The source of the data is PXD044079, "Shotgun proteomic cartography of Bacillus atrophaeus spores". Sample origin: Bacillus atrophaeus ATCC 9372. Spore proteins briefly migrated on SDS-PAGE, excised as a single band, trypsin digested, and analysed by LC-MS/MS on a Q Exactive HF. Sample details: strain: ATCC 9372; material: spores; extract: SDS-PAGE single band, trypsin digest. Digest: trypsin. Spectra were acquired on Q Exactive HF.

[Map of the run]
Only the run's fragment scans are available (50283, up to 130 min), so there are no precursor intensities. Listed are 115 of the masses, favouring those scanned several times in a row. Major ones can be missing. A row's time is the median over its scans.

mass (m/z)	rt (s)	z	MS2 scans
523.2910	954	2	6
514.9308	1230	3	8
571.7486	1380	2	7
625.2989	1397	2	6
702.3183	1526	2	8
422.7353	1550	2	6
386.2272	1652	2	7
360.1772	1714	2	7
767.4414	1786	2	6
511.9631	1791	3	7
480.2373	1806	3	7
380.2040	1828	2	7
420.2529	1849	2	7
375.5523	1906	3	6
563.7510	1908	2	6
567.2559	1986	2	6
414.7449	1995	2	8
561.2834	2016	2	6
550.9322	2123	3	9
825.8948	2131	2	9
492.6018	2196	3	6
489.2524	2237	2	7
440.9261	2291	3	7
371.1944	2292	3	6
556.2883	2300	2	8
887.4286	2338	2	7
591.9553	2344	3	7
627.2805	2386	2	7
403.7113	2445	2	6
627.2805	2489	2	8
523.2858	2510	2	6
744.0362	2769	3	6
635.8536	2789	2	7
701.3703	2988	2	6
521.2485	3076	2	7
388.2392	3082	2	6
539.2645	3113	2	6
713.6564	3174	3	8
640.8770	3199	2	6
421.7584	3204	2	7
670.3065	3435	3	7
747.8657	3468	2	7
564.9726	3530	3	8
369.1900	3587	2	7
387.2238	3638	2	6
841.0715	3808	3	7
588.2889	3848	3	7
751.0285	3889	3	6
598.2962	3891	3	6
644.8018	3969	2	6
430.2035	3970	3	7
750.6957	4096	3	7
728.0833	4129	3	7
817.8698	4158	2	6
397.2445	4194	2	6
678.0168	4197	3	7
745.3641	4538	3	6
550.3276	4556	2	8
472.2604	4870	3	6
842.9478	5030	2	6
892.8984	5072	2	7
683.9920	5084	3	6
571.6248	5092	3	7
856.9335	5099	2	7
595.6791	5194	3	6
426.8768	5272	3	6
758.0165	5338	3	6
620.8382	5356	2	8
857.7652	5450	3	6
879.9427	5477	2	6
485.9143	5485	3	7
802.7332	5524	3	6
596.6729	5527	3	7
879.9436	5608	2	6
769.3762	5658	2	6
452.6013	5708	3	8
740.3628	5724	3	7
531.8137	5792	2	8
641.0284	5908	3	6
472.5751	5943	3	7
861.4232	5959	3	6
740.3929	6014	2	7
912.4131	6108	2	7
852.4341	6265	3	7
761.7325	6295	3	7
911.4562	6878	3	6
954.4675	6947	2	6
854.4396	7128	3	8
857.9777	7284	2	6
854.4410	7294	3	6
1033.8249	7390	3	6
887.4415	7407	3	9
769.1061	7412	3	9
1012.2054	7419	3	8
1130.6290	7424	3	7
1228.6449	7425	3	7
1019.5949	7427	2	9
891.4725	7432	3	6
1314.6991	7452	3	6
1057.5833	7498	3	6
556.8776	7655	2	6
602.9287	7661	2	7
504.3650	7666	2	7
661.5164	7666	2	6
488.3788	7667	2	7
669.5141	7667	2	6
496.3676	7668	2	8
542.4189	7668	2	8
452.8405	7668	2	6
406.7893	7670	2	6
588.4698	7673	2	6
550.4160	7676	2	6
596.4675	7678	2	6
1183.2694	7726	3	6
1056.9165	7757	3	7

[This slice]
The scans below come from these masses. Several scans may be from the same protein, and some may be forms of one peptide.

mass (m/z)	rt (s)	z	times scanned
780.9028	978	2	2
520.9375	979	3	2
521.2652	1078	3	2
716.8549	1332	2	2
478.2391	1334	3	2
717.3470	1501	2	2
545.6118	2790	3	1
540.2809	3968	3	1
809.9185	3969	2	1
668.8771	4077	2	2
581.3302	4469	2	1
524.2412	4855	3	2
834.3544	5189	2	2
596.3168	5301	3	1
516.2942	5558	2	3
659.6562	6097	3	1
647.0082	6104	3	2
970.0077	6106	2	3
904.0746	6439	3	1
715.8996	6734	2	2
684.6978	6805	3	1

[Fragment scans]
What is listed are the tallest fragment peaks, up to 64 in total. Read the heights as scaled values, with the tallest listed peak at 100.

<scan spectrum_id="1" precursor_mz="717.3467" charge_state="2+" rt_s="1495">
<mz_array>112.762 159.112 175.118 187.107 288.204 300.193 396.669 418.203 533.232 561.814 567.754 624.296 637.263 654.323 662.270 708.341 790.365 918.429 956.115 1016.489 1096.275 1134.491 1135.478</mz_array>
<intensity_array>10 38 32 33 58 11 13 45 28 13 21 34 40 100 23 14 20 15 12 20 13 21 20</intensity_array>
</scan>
Peak labels: 175.12: y1, 418.20: y4, 533.23: y5, 662.27: y6, 790.37: y7, 918.43: y8, 1134.49: y10, 567.75: y10 2+, 624.30: y11 2+, 187.11: b2, 300.19: b3, 1016.49: b9, 159.11: a2, 708.34: precursor-H2O 2+
Proposed peptide: SVLSEQKEN[Deamidated]GADR
Confidence: 0.99

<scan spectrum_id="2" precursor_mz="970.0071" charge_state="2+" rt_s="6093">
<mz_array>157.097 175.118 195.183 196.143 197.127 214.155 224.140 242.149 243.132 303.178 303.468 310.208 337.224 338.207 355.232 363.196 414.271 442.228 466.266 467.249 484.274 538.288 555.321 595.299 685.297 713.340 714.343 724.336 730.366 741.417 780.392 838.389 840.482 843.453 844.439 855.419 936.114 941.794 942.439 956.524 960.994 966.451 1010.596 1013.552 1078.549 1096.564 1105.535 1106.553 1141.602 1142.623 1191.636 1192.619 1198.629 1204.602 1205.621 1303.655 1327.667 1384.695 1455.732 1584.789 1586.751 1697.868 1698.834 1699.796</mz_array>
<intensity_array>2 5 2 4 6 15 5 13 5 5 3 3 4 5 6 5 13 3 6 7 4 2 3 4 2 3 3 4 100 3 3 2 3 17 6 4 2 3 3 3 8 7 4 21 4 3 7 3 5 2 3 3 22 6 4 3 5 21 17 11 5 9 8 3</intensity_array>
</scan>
Peak labels: 175.12: y1, 303.18: y3, 730.37: y7, 843.45: y8, 956.52: y9, 1013.55: y10, 1141.60: y11, 1198.63: y12, 1327.67: y13, 1384.70: y14, 1455.73: y15, 1584.79: y16, 1697.87: y17, 242.15: b2, 355.23: b3, 484.27: b4, 555.32: b5, 1096.56: b11, 713.34: y7-NH3, 224.14: b2-H2O, 337.22: b3-H2O, 338.21: b3-NH3, 466.27: b4-H2O, 467.25: b4-NH3, 538.29: b5-NH3, 595.30: b6-NH3, 780.39: b8-H2O, 966.45: b10-NH3, 1078.55: b11-H2O, 1191.64: b12-H2O, 1192.62: b12-NH3, 214.16: a2, 960.99: precursor-H2O 2+, 243.13: internal IE
Proposed peptide: QIIEAGEGQGLIPC[Carbamidomethyl]GLGAR
Confidence: 0.99

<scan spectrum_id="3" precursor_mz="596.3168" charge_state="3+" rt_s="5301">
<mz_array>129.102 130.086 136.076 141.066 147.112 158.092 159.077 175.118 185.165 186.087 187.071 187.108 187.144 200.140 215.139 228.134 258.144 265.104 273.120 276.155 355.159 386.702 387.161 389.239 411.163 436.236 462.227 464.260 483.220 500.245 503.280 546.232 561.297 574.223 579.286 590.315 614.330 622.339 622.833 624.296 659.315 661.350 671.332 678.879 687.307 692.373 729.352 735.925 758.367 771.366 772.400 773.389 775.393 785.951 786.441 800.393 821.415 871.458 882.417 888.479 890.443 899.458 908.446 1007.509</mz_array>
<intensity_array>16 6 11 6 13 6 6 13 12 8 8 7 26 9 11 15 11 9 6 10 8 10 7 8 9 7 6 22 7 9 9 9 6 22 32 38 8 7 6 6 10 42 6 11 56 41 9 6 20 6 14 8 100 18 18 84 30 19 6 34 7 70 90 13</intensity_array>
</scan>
Peak labels: 147.11: y1, 276.16: y2, 389.24: y3, 503.28: y4, 590.32: y5, 661.35: y6, 775.39: y7, 888.48: y8, 187.07: b2, 411.16: b4, 574.22: b5, 687.31: b6, 800.39: b7, 899.46: b8, 129.10: y1-H2O, 130.09: y1-NH3, 258.14: y2-H2O, 758.37: y7-NH3, 871.46: y8-NH3, 159.08: a2, 546.23: a5, 659.32: a6, 772.40: a7, 158.09: internal NA-CO, 186.09: internal NA, 200.14: internal IN-CO, 228.13: internal IN, 273.12: internal NAS, 387.16: internal NASN, 136.08: immonium Y
Proposed peptide: ADSHYLLVINASNIEK
Confidence: 0.99
Apparently also in the isolation window: ADVSELDAFAR, 2+, precursor 597.29. Ions: 175.12: y1, 464.26: y4, 579.29: y5, 692.37: y6, 821.42: y7, 908.45: y8, 1007.51: y9

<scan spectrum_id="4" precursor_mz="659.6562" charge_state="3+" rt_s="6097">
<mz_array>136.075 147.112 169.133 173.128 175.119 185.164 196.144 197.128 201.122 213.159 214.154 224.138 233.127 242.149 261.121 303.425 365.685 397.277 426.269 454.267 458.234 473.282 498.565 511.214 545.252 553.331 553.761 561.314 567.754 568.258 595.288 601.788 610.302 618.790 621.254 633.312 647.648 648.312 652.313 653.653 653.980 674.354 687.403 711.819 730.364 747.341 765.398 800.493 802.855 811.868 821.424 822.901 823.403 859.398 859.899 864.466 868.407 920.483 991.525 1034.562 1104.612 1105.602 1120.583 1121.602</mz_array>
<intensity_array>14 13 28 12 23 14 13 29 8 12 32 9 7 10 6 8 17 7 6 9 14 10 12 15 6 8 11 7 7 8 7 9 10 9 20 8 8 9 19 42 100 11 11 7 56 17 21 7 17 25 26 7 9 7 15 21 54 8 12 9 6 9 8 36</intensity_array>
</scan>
Peak labels: 175.12: y1, 473.28: y5, 633.31: y6, 730.36: y7, 365.69: y7 2+, 711.82: y14 2+, 747.34: y15 2+, 811.87: y16 2+, 868.41: y17 2+, 242.15: b2, 802.86: y16-H2O 2+, 859.40: y17-H2O 2+, 859.90: y17-NH3 2+, 224.14: b2-H2O, 214.15: a2, 653.65: precursor-H2O 3+, 653.98: precursor-NH3 3+
Proposed peptide: QIIEAGEGQGLIPC[Carbamidomethyl]GLGAR and a calcium ion in place of two protons (+37.947 Da), position not fixed by the fragments
Confidence: 0.40
Other contenders: something else (confidence 0.60)

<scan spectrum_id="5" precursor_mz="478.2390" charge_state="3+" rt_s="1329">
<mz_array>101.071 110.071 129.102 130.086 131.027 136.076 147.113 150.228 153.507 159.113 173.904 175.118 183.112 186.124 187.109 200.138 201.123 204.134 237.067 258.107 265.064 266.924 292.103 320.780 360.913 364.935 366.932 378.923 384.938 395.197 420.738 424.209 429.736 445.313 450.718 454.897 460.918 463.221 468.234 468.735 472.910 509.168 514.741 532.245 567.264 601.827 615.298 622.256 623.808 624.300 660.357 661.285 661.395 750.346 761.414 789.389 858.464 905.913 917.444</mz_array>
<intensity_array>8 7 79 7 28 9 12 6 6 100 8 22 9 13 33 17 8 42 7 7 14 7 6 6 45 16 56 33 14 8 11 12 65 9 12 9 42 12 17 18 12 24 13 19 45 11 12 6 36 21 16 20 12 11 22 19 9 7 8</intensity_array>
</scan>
Against scan 1, this peptide measures about 0.98 Da lighter. Shared peaks include that scan's b2 and y1. Moved by the same mass, divided by the ion's charge: that scan's y5 to 532.25, y6 to 661.29, y7 to 789.39, y8 to 917.44, y10 2+ to 567.26.
Peak labels: 175.12: y1, 532.25: y5, 661.29: y6, 789.39: y7, 395.20: y7 2+, 917.44: y8, 567.26: y10 2+, 623.81: y11 2+, 187.11: b2, 450.72: y8-NH3 2+, 514.74: y9-H2O 2+, 615.30: y11-NH3 2+, 159.11: a2, 101.07: immonium Q
Proposed peptide: SVLSEQKENGADR
Confidence: 0.99

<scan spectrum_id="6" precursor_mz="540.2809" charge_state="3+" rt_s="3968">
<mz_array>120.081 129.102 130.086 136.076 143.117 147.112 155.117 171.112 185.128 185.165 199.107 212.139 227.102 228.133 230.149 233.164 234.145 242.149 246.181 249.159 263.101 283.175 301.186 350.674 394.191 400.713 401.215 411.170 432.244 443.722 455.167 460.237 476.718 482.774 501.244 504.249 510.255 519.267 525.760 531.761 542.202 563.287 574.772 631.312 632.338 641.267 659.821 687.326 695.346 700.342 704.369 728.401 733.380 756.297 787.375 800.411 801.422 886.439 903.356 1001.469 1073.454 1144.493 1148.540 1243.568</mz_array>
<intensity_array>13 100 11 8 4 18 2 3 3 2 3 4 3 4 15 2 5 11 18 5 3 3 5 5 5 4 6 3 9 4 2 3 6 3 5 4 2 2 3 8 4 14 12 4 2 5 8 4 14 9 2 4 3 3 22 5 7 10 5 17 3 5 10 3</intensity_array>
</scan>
Peak labels: 147.11: y1, 246.18: y2, 432.24: y4, 563.29: y5, 700.34: y6, 350.67: y6 2+, 787.38: y7, 394.19: y7 2+, 886.44: y8, 443.72: y8 2+, 1001.47: y9, 501.24: y9 2+, 1148.54: y10, 574.77: y10 2+, 631.31: y11 2+, 659.82: y12 2+, 695.35: y13 2+, 230.15: b2, 301.19: b3, 733.38: b7, 687.33: b13 2+, 129.10: y1-H2O, 130.09: y1-NH3, 212.14: b2-H2O, 283.18: b3-H2O, 143.12: internal GL-CO, 171.11: internal GL, 242.15: internal AGL, 263.10: internal FD, 455.17: internal HMGE, 120.08: immonium F
Proposed peptide: TKAGLFDVSHMGEVK
Confidence: 0.99

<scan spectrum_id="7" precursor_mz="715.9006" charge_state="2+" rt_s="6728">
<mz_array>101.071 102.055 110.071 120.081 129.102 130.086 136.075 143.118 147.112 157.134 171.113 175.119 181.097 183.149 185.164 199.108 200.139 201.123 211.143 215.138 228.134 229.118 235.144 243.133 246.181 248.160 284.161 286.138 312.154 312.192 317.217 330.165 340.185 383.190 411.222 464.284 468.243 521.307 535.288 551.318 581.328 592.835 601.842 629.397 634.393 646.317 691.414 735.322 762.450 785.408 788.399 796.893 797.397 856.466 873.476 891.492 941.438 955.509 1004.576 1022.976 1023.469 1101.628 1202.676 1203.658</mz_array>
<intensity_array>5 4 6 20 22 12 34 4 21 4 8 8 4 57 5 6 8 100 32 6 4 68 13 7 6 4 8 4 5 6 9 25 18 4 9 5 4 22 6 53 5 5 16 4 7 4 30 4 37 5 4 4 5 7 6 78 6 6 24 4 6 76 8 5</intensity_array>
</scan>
Peak labels: 147.11: y1, 246.18: y2, 317.22: y3, 464.28: y4, 521.31: y5, 634.39: y6, 691.41: y7, 762.45: y8, 891.49: y9, 1004.58: y10, 1101.63: y11, 551.32: y11 2+, 1202.68: y12, 601.84: y12 2+, 229.12: b2, 330.17: b3, 797.40: b8, 129.10: y1-H2O, 130.09: y1-NH3, 873.48: y9-H2O, 592.84: y12-H2O 2+, 312.15: b3-H2O, 201.12: a2, 143.12: internal GI-CO, 171.11: internal GI, 181.10: internal TP-H2O, 183.15: internal PI-CO, 199.11: internal TP, 211.14: internal PI, 215.14: internal IT, 228.13: internal GIG, 243.13: internal IE, 312.19: internal ITP, 340.19: internal PIE, 411.22: internal PIEA, 468.24: internal PIEAG, 581.33: internal PIEAGI, 102.06: immonium E, 120.08: immonium F
Proposed peptide: DITPIEAGIGFAVK
Confidence: 0.99

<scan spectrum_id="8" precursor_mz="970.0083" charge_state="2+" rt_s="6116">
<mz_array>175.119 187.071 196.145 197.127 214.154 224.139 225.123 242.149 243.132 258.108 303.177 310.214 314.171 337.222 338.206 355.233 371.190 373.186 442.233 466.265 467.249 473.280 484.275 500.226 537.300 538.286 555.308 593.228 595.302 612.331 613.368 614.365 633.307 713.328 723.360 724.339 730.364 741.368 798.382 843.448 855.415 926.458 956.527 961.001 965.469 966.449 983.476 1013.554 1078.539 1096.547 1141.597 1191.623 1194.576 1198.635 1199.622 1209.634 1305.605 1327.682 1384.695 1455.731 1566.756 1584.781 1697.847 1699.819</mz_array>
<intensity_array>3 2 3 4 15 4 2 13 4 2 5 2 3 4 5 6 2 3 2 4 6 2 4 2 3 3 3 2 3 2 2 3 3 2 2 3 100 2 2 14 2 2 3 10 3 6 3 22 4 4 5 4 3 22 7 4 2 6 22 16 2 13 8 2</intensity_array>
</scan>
Same precursor as scan 2 and at about the same time. The peaks in common include scan 2's y10, y11, y12, y13, y14, y15, y16 and y17.
Peak labels: 175.12: y1, 303.18: y3, 473.28: y5, 633.31: y6, 730.36: y7, 843.45: y8, 956.53: y9, 1013.55: y10, 1141.60: y11, 1198.64: y12, 1327.68: y13, 1384.70: y14, 1455.73: y15, 1584.78: y16, 1697.85: y17, 242.15: b2, 355.23: b3, 484.28: b4, 555.31: b5, 612.33: b6, 741.37: b7, 926.46: b9, 983.48: b10, 1096.55: b11, 1209.63: b12, 713.33: y7-NH3, 1566.76: y16-H2O, 224.14: b2-H2O, 225.12: b2-NH3, 337.22: b3-H2O, 338.21: b3-NH3, 466.27: b4-H2O, 467.25: b4-NH3, 537.30: b5-H2O, 538.29: b5-NH3, 595.30: b6-NH3, 723.36: b7-H2O, 724.34: b7-NH3, 965.47: b10-H2O, 966.45: b10-NH3, 1078.54: b11-H2O, 1191.62: b12-H2O, 214.15: a2, 961.00: precursor-H2O 2+, 187.07: internal GE, 243.13: internal IE, 258.11: internal EAG, 314.17: internal IEA, 371.19: internal IEAG
Proposed peptide: QIIEAGEGQGLIPC[Carbamidomethyl]GLGAR
Confidence: 0.99

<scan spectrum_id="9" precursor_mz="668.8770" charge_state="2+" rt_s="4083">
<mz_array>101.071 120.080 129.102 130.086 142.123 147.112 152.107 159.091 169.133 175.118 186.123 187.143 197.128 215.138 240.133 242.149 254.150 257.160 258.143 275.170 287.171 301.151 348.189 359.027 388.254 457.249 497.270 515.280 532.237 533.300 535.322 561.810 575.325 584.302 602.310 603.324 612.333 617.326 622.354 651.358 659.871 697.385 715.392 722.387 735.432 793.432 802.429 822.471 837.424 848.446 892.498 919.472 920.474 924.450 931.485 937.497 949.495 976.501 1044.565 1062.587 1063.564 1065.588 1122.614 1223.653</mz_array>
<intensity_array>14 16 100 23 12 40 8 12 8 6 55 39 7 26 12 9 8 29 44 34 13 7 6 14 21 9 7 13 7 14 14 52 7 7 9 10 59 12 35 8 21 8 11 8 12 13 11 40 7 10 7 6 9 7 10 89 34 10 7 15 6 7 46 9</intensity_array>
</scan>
Peak labels: 147.11: y1, 275.17: y2, 388.25: y3, 535.32: y4, 622.35: y5, 735.43: y6, 822.47: y7, 937.50: y8, 1065.59: y9, 533.30: y9 2+, 1122.61: y10, 561.81: y10 2+, 1223.65: y11, 612.33: y11 2+, 215.14: b2, 515.28: b5, 602.31: b6, 715.39: b7, 802.43: b8, 949.50: b9, 1062.59: b10, 129.10: y1-H2O, 130.09: y1-NH3, 257.16: y2-H2O, 258.14: y2-NH3, 920.47: y8-NH3, 603.32: y11-H2O 2+, 197.13: b2-H2O, 254.15: b3-H2O, 497.27: b5-H2O, 584.30: b6-H2O, 697.39: b7-H2O, 931.49: b9-H2O, 1044.57: b10-H2O, 187.14: a2, 659.87: precursor-H2O 2+, 186.12: internal GK, 242.15: internal LQ, 287.17: internal TGK, 301.15: internal GKD, 348.19: internal LSF, 101.07: immonium Q, 120.08: immonium F
Proposed peptide: LTGKDSLSFLQK
Confidence: 0.99

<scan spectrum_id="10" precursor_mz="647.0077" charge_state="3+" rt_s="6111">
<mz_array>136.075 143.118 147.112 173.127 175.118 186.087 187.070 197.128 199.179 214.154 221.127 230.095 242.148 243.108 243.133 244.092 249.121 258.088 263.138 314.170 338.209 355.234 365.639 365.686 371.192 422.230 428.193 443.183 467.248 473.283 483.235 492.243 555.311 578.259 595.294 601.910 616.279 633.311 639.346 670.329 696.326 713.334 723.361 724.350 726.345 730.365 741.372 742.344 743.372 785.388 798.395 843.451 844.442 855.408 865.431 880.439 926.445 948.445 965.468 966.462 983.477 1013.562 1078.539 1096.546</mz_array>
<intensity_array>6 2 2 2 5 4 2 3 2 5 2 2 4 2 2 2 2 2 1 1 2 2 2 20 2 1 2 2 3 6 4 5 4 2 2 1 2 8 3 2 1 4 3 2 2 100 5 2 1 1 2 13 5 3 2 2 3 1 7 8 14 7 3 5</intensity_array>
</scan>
Same neutral mass as scan 8, in a different charge state and at about the same time. Recurring here: that scan's b10, b11, y1, y5, y6, y7, y8 and y10.
Peak labels: 175.12: y1, 473.28: y5, 633.31: y6, 730.37: y7, 365.69: y7 2+, 843.45: y8, 422.23: y8 2+, 1013.56: y10, 242.15: b2, 355.23: b3, 555.31: b5, 741.37: b7, 798.40: b8, 926.45: b9, 983.48: b10, 1096.55: b11, 616.28: y6-NH3, 713.33: y7-NH3, 338.21: b3-NH3, 467.25: b4-NH3, 723.36: b7-H2O, 724.35: b7-NH3, 965.47: b10-H2O, 966.46: b10-NH3, 1078.54: b11-H2O, 214.15: a2, 186.09: internal GQ, 187.07: internal GE, 230.10: internal PC[Carbamidomethyl]-CO, 243.11: internal GQG, 243.13: internal IE, 244.09: internal GEG, 258.09: internal PC[Carbamidomethyl], 314.17: internal IEA, 371.19: internal IEAG, 428.19: internal IPC[Carbamidomethyl]G
Proposed peptide: QIIEAGEGQGLIPC[Carbamidomethyl]GLGAR
Confidence: 0.99

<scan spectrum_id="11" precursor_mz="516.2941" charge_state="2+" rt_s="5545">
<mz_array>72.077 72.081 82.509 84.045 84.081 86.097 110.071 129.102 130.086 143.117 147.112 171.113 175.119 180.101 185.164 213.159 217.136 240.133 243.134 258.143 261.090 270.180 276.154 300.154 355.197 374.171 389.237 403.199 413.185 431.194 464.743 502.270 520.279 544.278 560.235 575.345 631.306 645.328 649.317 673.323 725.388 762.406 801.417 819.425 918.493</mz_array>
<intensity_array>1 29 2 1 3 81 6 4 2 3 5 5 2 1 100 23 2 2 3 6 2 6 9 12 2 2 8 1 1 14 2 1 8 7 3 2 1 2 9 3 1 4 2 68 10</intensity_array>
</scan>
Peak labels: 147.11: y1, 276.15: y2, 389.24: y3, 520.28: y4, 649.32: y5, 762.41: y6, 819.43: y7, 918.49: y8, 213.16: b2, 270.18: b3, 129.10: y1-H2O, 130.09: y1-NH3, 258.14: y2-H2O, 502.27: y4-H2O, 631.31: y5-H2O, 801.42: y7-H2O, 185.16: a2, 143.12: internal GL-CO, 171.11: internal GL, 243.13: internal LE, 261.09: internal EM, 300.15: internal GLE, 374.17: internal LEM, 431.19: internal GLEM, 72.08: immonium V, 84.05: immonium E-H2O, 84.08: immonium K-NH3, 86.10: immonium L/I
Proposed peptide: LVGLEMIEK
Confidence: 0.99

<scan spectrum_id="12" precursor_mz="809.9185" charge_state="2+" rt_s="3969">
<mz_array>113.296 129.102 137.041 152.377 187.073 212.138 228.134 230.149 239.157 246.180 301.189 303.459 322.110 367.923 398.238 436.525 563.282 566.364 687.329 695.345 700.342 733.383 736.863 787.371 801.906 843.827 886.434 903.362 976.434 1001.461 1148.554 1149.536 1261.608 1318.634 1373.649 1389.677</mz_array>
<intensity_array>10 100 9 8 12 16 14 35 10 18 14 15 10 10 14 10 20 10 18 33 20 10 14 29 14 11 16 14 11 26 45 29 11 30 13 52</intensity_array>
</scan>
Same neutral mass as scan 6, at another charge and at about the same time. Recurring here: that scan's y2, y5, y6, y7, y8, y9, y10 and y13 2+.
Peak labels: 246.18: y2, 563.28: y5, 700.34: y6, 787.37: y7, 886.43: y8, 1001.46: y9, 1148.55: y10, 1261.61: y11, 1318.63: y12, 1389.68: y13, 695.35: y13 2+, 230.15: b2, 301.19: b3, 733.38: b7, 1373.65: b13, 687.33: b13 2+, 736.86: b14 2+, 129.10: y1-H2O, 212.14: b2-H2O, 187.07: internal GE
Proposed peptide: TKAGLFDVSHMGEVK
Confidence: 0.99

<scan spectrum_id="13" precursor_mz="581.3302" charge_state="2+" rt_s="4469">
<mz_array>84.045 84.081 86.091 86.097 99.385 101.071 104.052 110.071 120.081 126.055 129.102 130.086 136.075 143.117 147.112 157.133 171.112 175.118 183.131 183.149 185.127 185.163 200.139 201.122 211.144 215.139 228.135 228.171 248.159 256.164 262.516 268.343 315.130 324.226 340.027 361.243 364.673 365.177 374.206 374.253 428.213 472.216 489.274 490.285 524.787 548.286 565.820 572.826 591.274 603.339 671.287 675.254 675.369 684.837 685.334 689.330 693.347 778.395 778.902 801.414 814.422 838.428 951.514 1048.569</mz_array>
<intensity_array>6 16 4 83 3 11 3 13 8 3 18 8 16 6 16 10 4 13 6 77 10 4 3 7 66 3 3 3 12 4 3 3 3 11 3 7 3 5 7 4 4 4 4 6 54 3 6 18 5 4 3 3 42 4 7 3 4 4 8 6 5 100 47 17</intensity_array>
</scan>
Peak labels: 147.11: y1, 248.16: y2, 361.24: y3, 490.29: y4, 675.37: y6, 838.43: y7, 951.51: y8, 1048.57: y9, 524.79: y9 2+, 211.14: b2, 324.23: b3, 801.41: b7, 129.10: y1-H2O, 130.09: y1-NH3, 183.15: a2, 215.14: internal LT, 315.13: internal GQE, 374.21: internal PLY, 428.21: internal GQEL, 84.05: immonium E-H2O, 84.08: immonium K-NH3, 86.10: immonium L/I, 101.07: immonium Q, 136.08: immonium Y
Proposed peptide: LPLYGQELTK
Confidence: 0.99

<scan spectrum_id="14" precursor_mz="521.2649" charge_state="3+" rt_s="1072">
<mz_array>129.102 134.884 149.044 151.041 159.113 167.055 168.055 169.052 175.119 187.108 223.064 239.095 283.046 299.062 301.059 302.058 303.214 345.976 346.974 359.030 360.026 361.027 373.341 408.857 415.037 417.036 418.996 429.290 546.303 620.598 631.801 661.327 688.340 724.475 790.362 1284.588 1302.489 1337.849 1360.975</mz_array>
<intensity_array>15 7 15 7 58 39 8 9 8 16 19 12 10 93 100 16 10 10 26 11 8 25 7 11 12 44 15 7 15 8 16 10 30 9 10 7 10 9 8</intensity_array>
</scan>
Against scan 1, this peptide measures about 128.09 Da heavier. Recurring here: scan 1's b2. Moved by the same mass, divided by the ion's charge: scan 1's y1 to 303.21 (y2 here), y4 to 546.30 (y5 here), y5 to 661.33 (y6 here), y6 to 790.36 (y7 here), y10 2+ to 631.80 (y11 2+ here).
Peak labels: 303.21: y2, 546.30: y5, 661.33: y6, 790.36: y7, 631.80: y11 2+, 688.34: y12 2+, 187.11: b2, 129.10: y1-H2O, 159.11: a2
Proposed peptide: SVLSEQKEN[Deamidated]GADRK
Confidence: 0.90

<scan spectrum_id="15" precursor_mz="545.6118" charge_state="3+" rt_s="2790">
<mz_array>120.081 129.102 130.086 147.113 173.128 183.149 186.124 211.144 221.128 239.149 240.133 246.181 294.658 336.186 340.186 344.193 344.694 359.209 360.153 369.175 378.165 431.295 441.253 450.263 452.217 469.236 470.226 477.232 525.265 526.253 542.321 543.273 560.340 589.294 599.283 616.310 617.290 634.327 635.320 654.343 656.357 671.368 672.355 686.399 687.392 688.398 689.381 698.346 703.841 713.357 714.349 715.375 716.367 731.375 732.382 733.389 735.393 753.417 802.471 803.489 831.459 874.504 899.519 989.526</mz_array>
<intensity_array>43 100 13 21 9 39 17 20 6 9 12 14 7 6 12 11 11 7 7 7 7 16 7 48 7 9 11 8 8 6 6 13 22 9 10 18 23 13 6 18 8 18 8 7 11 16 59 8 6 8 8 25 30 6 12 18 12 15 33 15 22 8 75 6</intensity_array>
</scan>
Compared with scan 6, the neutral mass is about 15.99 Da heavier. The peaks in common include scan 6's b7, y1 and y2.
Peak labels: 147.11: y1, 246.18: y2, 733.39: b7, 129.10: y1-H2O, 130.09: y1-NH3, 715.38: b7-H2O, 716.37: b7-NH3, 120.08: immonium F
Proposed peptide: TKAGLFDVSHM[Oxidation]GEVK
Confidence: 0.60
Other contenders: something else (confidence 0.40)
Apparently also in the isolation window: QKETFVPLEEGKVK, 3+, precursor 544.64. Ions: 431.30: y4, 560.34: y5, 689.38: y6, 802.47: y7, 899.52: y8

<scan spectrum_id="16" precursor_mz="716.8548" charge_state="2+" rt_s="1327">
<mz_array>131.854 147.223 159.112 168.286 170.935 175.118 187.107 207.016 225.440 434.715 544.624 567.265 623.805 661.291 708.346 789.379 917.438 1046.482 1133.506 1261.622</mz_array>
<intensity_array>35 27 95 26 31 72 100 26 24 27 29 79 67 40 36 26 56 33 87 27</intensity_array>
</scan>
The same neutral mass as scan 5, at another charge and at about the same time. The peaks in common include that scan's b2, y1, y6, y7, y8, y10 2+ and y11 2+.
Peak labels: 175.12: y1, 661.29: y6, 789.38: y7, 917.44: y8, 1046.48: y9, 1133.51: y10, 567.27: y10 2+, 623.81: y11 2+, 187.11: b2, 159.11: a2, 708.35: precursor-NH3 2+
Proposed peptide: SVLSEQKENGADR
Confidence: 0.99

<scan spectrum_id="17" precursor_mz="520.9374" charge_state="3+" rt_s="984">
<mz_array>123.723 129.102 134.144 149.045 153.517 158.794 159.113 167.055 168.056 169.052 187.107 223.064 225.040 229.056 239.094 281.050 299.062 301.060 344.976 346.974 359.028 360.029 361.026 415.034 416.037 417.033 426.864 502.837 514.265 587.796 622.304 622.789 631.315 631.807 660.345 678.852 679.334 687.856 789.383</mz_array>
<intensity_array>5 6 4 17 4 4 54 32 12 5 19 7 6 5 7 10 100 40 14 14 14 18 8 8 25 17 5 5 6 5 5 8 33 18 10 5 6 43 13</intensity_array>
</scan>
Compared with scan 14, the neutral mass is about 0.98 Da lighter. Recurring here: that scan's b2. Moved by the same mass, divided by the ion's charge: scan 14's y6 to 660.35, y7 to 789.38, y11 2+ to 631.32, y12 2+ to 687.86.
Peak labels: 660.35: y6, 789.38: y7, 587.80: y10 2+, 631.32: y11 2+, 687.86: y12 2+, 187.11: b2, 129.10: y1-H2O, 514.27: y9-H2O 2+, 622.30: y11-H2O 2+, 622.79: y11-NH3 2+, 678.85: y12-H2O 2+, 679.33: y12-NH3 2+, 159.11: a2
Proposed peptide: SVLSEQKENGADRK
Confidence: 0.90

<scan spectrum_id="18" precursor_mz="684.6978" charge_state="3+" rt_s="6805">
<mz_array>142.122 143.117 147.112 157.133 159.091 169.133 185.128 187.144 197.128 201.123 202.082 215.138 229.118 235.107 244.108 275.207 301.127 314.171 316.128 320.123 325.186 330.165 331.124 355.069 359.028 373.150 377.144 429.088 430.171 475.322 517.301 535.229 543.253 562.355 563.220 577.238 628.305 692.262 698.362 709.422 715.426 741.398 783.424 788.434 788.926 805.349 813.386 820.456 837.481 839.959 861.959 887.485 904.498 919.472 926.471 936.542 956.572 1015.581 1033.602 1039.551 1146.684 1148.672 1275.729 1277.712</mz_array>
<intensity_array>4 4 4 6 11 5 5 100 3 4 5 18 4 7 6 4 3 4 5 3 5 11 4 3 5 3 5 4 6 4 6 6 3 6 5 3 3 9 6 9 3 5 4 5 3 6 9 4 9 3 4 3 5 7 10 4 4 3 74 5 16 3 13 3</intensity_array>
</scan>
Peak labels: 147.11: y1, 275.21: y2, 475.32: y4, 562.36: y5, 709.42: y6, 837.48: y7, 936.54: y8, 1033.60: y9, 517.30: y9 2+, 1146.68: y10, 1275.73: y11, 788.43: y14 2+, 861.96: y15 2+, 919.47: y16 2+, 215.14: b2, 330.17: b3, 820.46: y7-NH3, 1015.58: y9-H2O, 197.13: b2-H2O, 187.14: a2, 201.12: internal SI, 229.12: internal ID, 235.11: internal FS, 244.11: internal GW, 301.13: internal GGW, 316.13: internal WE, 320.12: internal DFG, 325.19: internal PVQ, 373.15: internal GWE, 377.14: internal DFGG, 430.17: internal GGWE, 159.09: immonium W
Proposed peptide: TIDFGGWELPVQFSSIKK
Confidence: 0.99

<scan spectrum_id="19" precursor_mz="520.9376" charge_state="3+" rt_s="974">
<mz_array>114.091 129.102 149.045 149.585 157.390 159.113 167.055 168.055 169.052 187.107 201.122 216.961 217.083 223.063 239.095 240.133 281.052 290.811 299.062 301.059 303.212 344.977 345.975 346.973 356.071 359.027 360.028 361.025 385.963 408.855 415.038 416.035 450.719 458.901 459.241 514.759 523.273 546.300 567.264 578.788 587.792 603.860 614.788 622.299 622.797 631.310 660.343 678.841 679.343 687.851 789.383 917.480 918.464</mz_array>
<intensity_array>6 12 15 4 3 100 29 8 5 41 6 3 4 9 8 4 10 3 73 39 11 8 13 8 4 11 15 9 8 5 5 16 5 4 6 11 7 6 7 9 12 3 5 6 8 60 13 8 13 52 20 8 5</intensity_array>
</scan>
The same precursor as scan 17 and at about the same time. Shared peaks include scan 17's b2, y6, y7, y10 2+, y11 2+ and y12 2+.
Peak labels: 303.21: y2, 546.30: y5, 660.34: y6, 789.38: y7, 917.48: y8, 459.24: y8 2+, 523.27: y9 2+, 587.79: y10 2+, 631.31: y11 2+, 687.85: y12 2+, 458.90: y12 3+, 187.11: b2, 129.10: y1-H2O, 514.76: y9-NH3 2+, 578.79: y10-H2O 2+, 622.30: y11-H2O 2+, 622.80: y11-NH3 2+, 678.84: y12-H2O 2+, 679.34: y12-NH3 2+, 159.11: a2, 201.12: internal LS, 217.08: internal SE
Proposed peptide: SVLSEQKENGADRK
Confidence: 0.99

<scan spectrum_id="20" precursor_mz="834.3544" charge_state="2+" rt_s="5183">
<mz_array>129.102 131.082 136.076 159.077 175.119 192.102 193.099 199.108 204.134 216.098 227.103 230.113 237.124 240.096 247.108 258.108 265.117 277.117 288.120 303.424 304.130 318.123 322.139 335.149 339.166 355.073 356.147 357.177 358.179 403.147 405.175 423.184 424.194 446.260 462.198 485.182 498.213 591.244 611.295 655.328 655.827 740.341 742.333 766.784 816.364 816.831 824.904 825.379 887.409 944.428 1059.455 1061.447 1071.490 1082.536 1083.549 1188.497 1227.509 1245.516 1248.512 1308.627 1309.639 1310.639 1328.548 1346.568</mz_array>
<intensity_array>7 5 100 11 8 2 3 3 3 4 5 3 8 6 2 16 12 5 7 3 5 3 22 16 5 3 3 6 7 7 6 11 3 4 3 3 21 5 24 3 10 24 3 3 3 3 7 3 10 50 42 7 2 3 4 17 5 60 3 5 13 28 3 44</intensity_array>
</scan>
Peak labels: 175.12: y1, 335.15: y2, 498.21: y3, 611.30: y4, 740.34: y5, 887.41: y6, 944.43: y7, 1059.46: y8, 1188.50: y9, 1245.52: y10, 1346.57: y11, 159.08: b2, 322.14: b3, 423.18: b4, 318.12: y2-NH3, 1227.51: y10-H2O, 1328.55: y11-H2O, 304.13: b3-H2O, 405.18: b4-H2O, 462.20: b5-H2O, 591.24: b6-H2O, 131.08: a2, 237.12: internal YT-CO, 247.11: internal YT-H2O, 265.12: internal YT, 277.12: internal FE, 288.12: internal TGE, 403.15: internal TGED, 136.08: immonium Y
Proposed peptide: TGYTGEDGFELYC[Carbamidomethyl]R
Confidence: 0.99

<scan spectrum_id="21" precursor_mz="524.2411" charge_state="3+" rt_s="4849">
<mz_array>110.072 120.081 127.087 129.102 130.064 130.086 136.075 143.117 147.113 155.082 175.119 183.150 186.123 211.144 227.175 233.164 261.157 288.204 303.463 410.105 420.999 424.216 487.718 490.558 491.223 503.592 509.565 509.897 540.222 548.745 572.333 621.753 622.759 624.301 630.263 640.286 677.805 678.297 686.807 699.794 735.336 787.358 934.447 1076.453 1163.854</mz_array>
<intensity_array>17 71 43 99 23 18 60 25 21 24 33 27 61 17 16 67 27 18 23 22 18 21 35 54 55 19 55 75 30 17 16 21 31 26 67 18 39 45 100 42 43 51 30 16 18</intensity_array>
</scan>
Peak labels: 147.11: y1, 261.16: y3, 424.22: y4, 491.22: y8 2+, 548.75: y9 2+, 630.26: y10 2+, 686.81: y11 2+, 735.34: y12 2+, 490.56: y12 3+, 129.10: y1-H2O, 130.09: y1-NH3, 186.12: y2-H2O, 540.22: y9-NH3 2+, 621.75: y10-NH3 2+, 677.81: y11-H2O 2+, 678.30: y11-NH3 2+, 136.08: immonium Y
Proposed peptide: TPLYDVYKEYGGK, carrying a calcium ion in place of two protons (+37.947 Da) at an undetermined site
Confidence: 0.90

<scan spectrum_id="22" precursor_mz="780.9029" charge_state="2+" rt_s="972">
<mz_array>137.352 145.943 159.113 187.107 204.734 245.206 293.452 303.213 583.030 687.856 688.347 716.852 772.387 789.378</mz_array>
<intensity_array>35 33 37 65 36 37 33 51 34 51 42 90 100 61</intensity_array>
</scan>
Same neutral mass as scan 19, at another charge and at about the same time. The peaks in common include scan 19's b2, y2, y7 and y12 2+.
Peak labels: 303.21: y2, 789.38: y7, 687.86: y12 2+, 187.11: b2, 159.11: a2, 772.39: precursor-NH3 2+
Proposed peptide: SVLSEQKENGADRK
Confidence: 0.60
Other contenders: something else (confidence 0.40)

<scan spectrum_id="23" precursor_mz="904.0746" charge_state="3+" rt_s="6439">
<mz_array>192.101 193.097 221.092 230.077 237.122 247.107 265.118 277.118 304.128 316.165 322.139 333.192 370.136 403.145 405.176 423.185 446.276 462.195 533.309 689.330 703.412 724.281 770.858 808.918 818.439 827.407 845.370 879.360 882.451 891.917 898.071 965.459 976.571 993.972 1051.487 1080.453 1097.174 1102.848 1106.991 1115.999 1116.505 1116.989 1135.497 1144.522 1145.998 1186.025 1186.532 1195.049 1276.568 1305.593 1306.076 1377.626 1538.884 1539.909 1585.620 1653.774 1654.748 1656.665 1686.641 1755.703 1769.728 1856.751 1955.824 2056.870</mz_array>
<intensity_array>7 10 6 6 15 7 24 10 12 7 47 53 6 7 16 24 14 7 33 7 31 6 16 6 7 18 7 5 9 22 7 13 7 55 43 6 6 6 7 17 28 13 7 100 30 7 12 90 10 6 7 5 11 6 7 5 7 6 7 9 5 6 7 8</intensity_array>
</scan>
Against scan 20, the neutral mass is about 1042.51 Da heavier. The peaks in common include scan 20's b3 and b4. Moved by the same mass: scan 20's y4 to 1653.77 (y13 here).
Peak labels: 333.19: y2, 446.28: y3, 533.31: y4, 703.41: y6, 818.44: y7, 689.33: y11 2+, 770.86: y12 2+, 1653.77: y13, 827.41: y13 2+, 891.92: y14 2+, 965.46: y15 2+, 993.97: y16 2+, 1051.49: y17 2+, 1116.00: y18 2+, 1144.52: y19 2+, 1195.05: y20 2+, 1276.57: y21 2+, 322.14: b3, 423.19: b4, 724.28: b7, 316.17: y2-NH3, 1106.99: y18-H2O 2+, 1135.50: y19-H2O 2+, 1186.03: y20-H2O 2+, 1186.53: y20-NH3 2+, 304.13: b3-H2O, 405.18: b4-H2O, 462.20: b5-H2O, 1080.45: b19-H2O 2+, 898.07: precursor-H2O 3+, 193.10: internal GY-CO, 221.09: internal GY, 237.12: internal YT-CO, 247.11: internal YT-H2O, 265.12: internal YT, 277.12: internal FE, 403.15: internal TGED, 1116.51: y18 2+ isotope
Proposed peptide: TGYTGEDGFELYC[Carbamidomethyl]RNEDAVSLWK
Confidence: 0.99

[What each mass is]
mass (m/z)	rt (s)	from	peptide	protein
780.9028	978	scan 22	SVLSEQKENGADRK (uncertain)	gcvT, if the peptide is right
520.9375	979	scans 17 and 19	SVLSEQKENGADRK	gcvT
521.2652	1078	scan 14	SVLSEQKEN[Deamidated]GADRK	gcvT
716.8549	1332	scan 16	SVLSEQKENGADR	gcvT
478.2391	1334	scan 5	SVLSEQKENGADR	gcvT
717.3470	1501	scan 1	SVLSEQKEN[Deamidated]GADR	gcvT
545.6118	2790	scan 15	TKAGLFDVSHM[Oxidation]GEVK (uncertain)	gcvT, if the peptide is right
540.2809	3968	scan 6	TKAGLFDVSHMGEVK	gcvT
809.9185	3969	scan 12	TKAGLFDVSHMGEVK	gcvT
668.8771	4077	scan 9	LTGKDSLSFLQK	gcvT
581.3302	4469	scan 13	LPLYGQELTK	gcvT
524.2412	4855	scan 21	TPLYDVYKEYGGK plus a calcium ion in place of two protons (+37.947 Da), site not determined	gcvT
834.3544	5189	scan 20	TGYTGEDGFELYC[Carbamidomethyl]R	gcvT
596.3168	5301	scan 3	ADSHYLLVINASNIEK	gcvT
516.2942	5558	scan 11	LVGLEMIEK	gcvT
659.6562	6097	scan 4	QIIEAGEGQGLIPC[Carbamidomethyl]GLGAR, carrying a calcium ion in place of two protons (+37.947 Da) at an undetermined site (only a guess)	gcvT, if the peptide is right
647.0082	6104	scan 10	QIIEAGEGQGLIPC[Carbamidomethyl]GLGAR	gcvT
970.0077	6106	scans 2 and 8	QIIEAGEGQGLIPC[Carbamidomethyl]GLGAR	gcvT
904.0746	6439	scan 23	TGYTGEDGFELYC[Carbamidomethyl]RNEDAVSLWK	gcvT
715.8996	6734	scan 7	DITPIEAGIGFAVK	gcvT
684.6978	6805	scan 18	TIDFGGWELPVQFSSIKK	gcvT

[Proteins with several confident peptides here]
- Scans 1, 2, 3, 5, 6, 7, 8, 9, 10, 11, 12, 13, 14, 16, 17, 18, 19, 20, 21 and 23: 13 peptides of Aminomethyltransferase (gcvT, A0ABN3ZFM5). These scans cover residues 5-35, 42-68, 104-119, 187-228, 237-260 and 271-293 of its 364 residues. Scans 4, 15 and 22 may belong here too.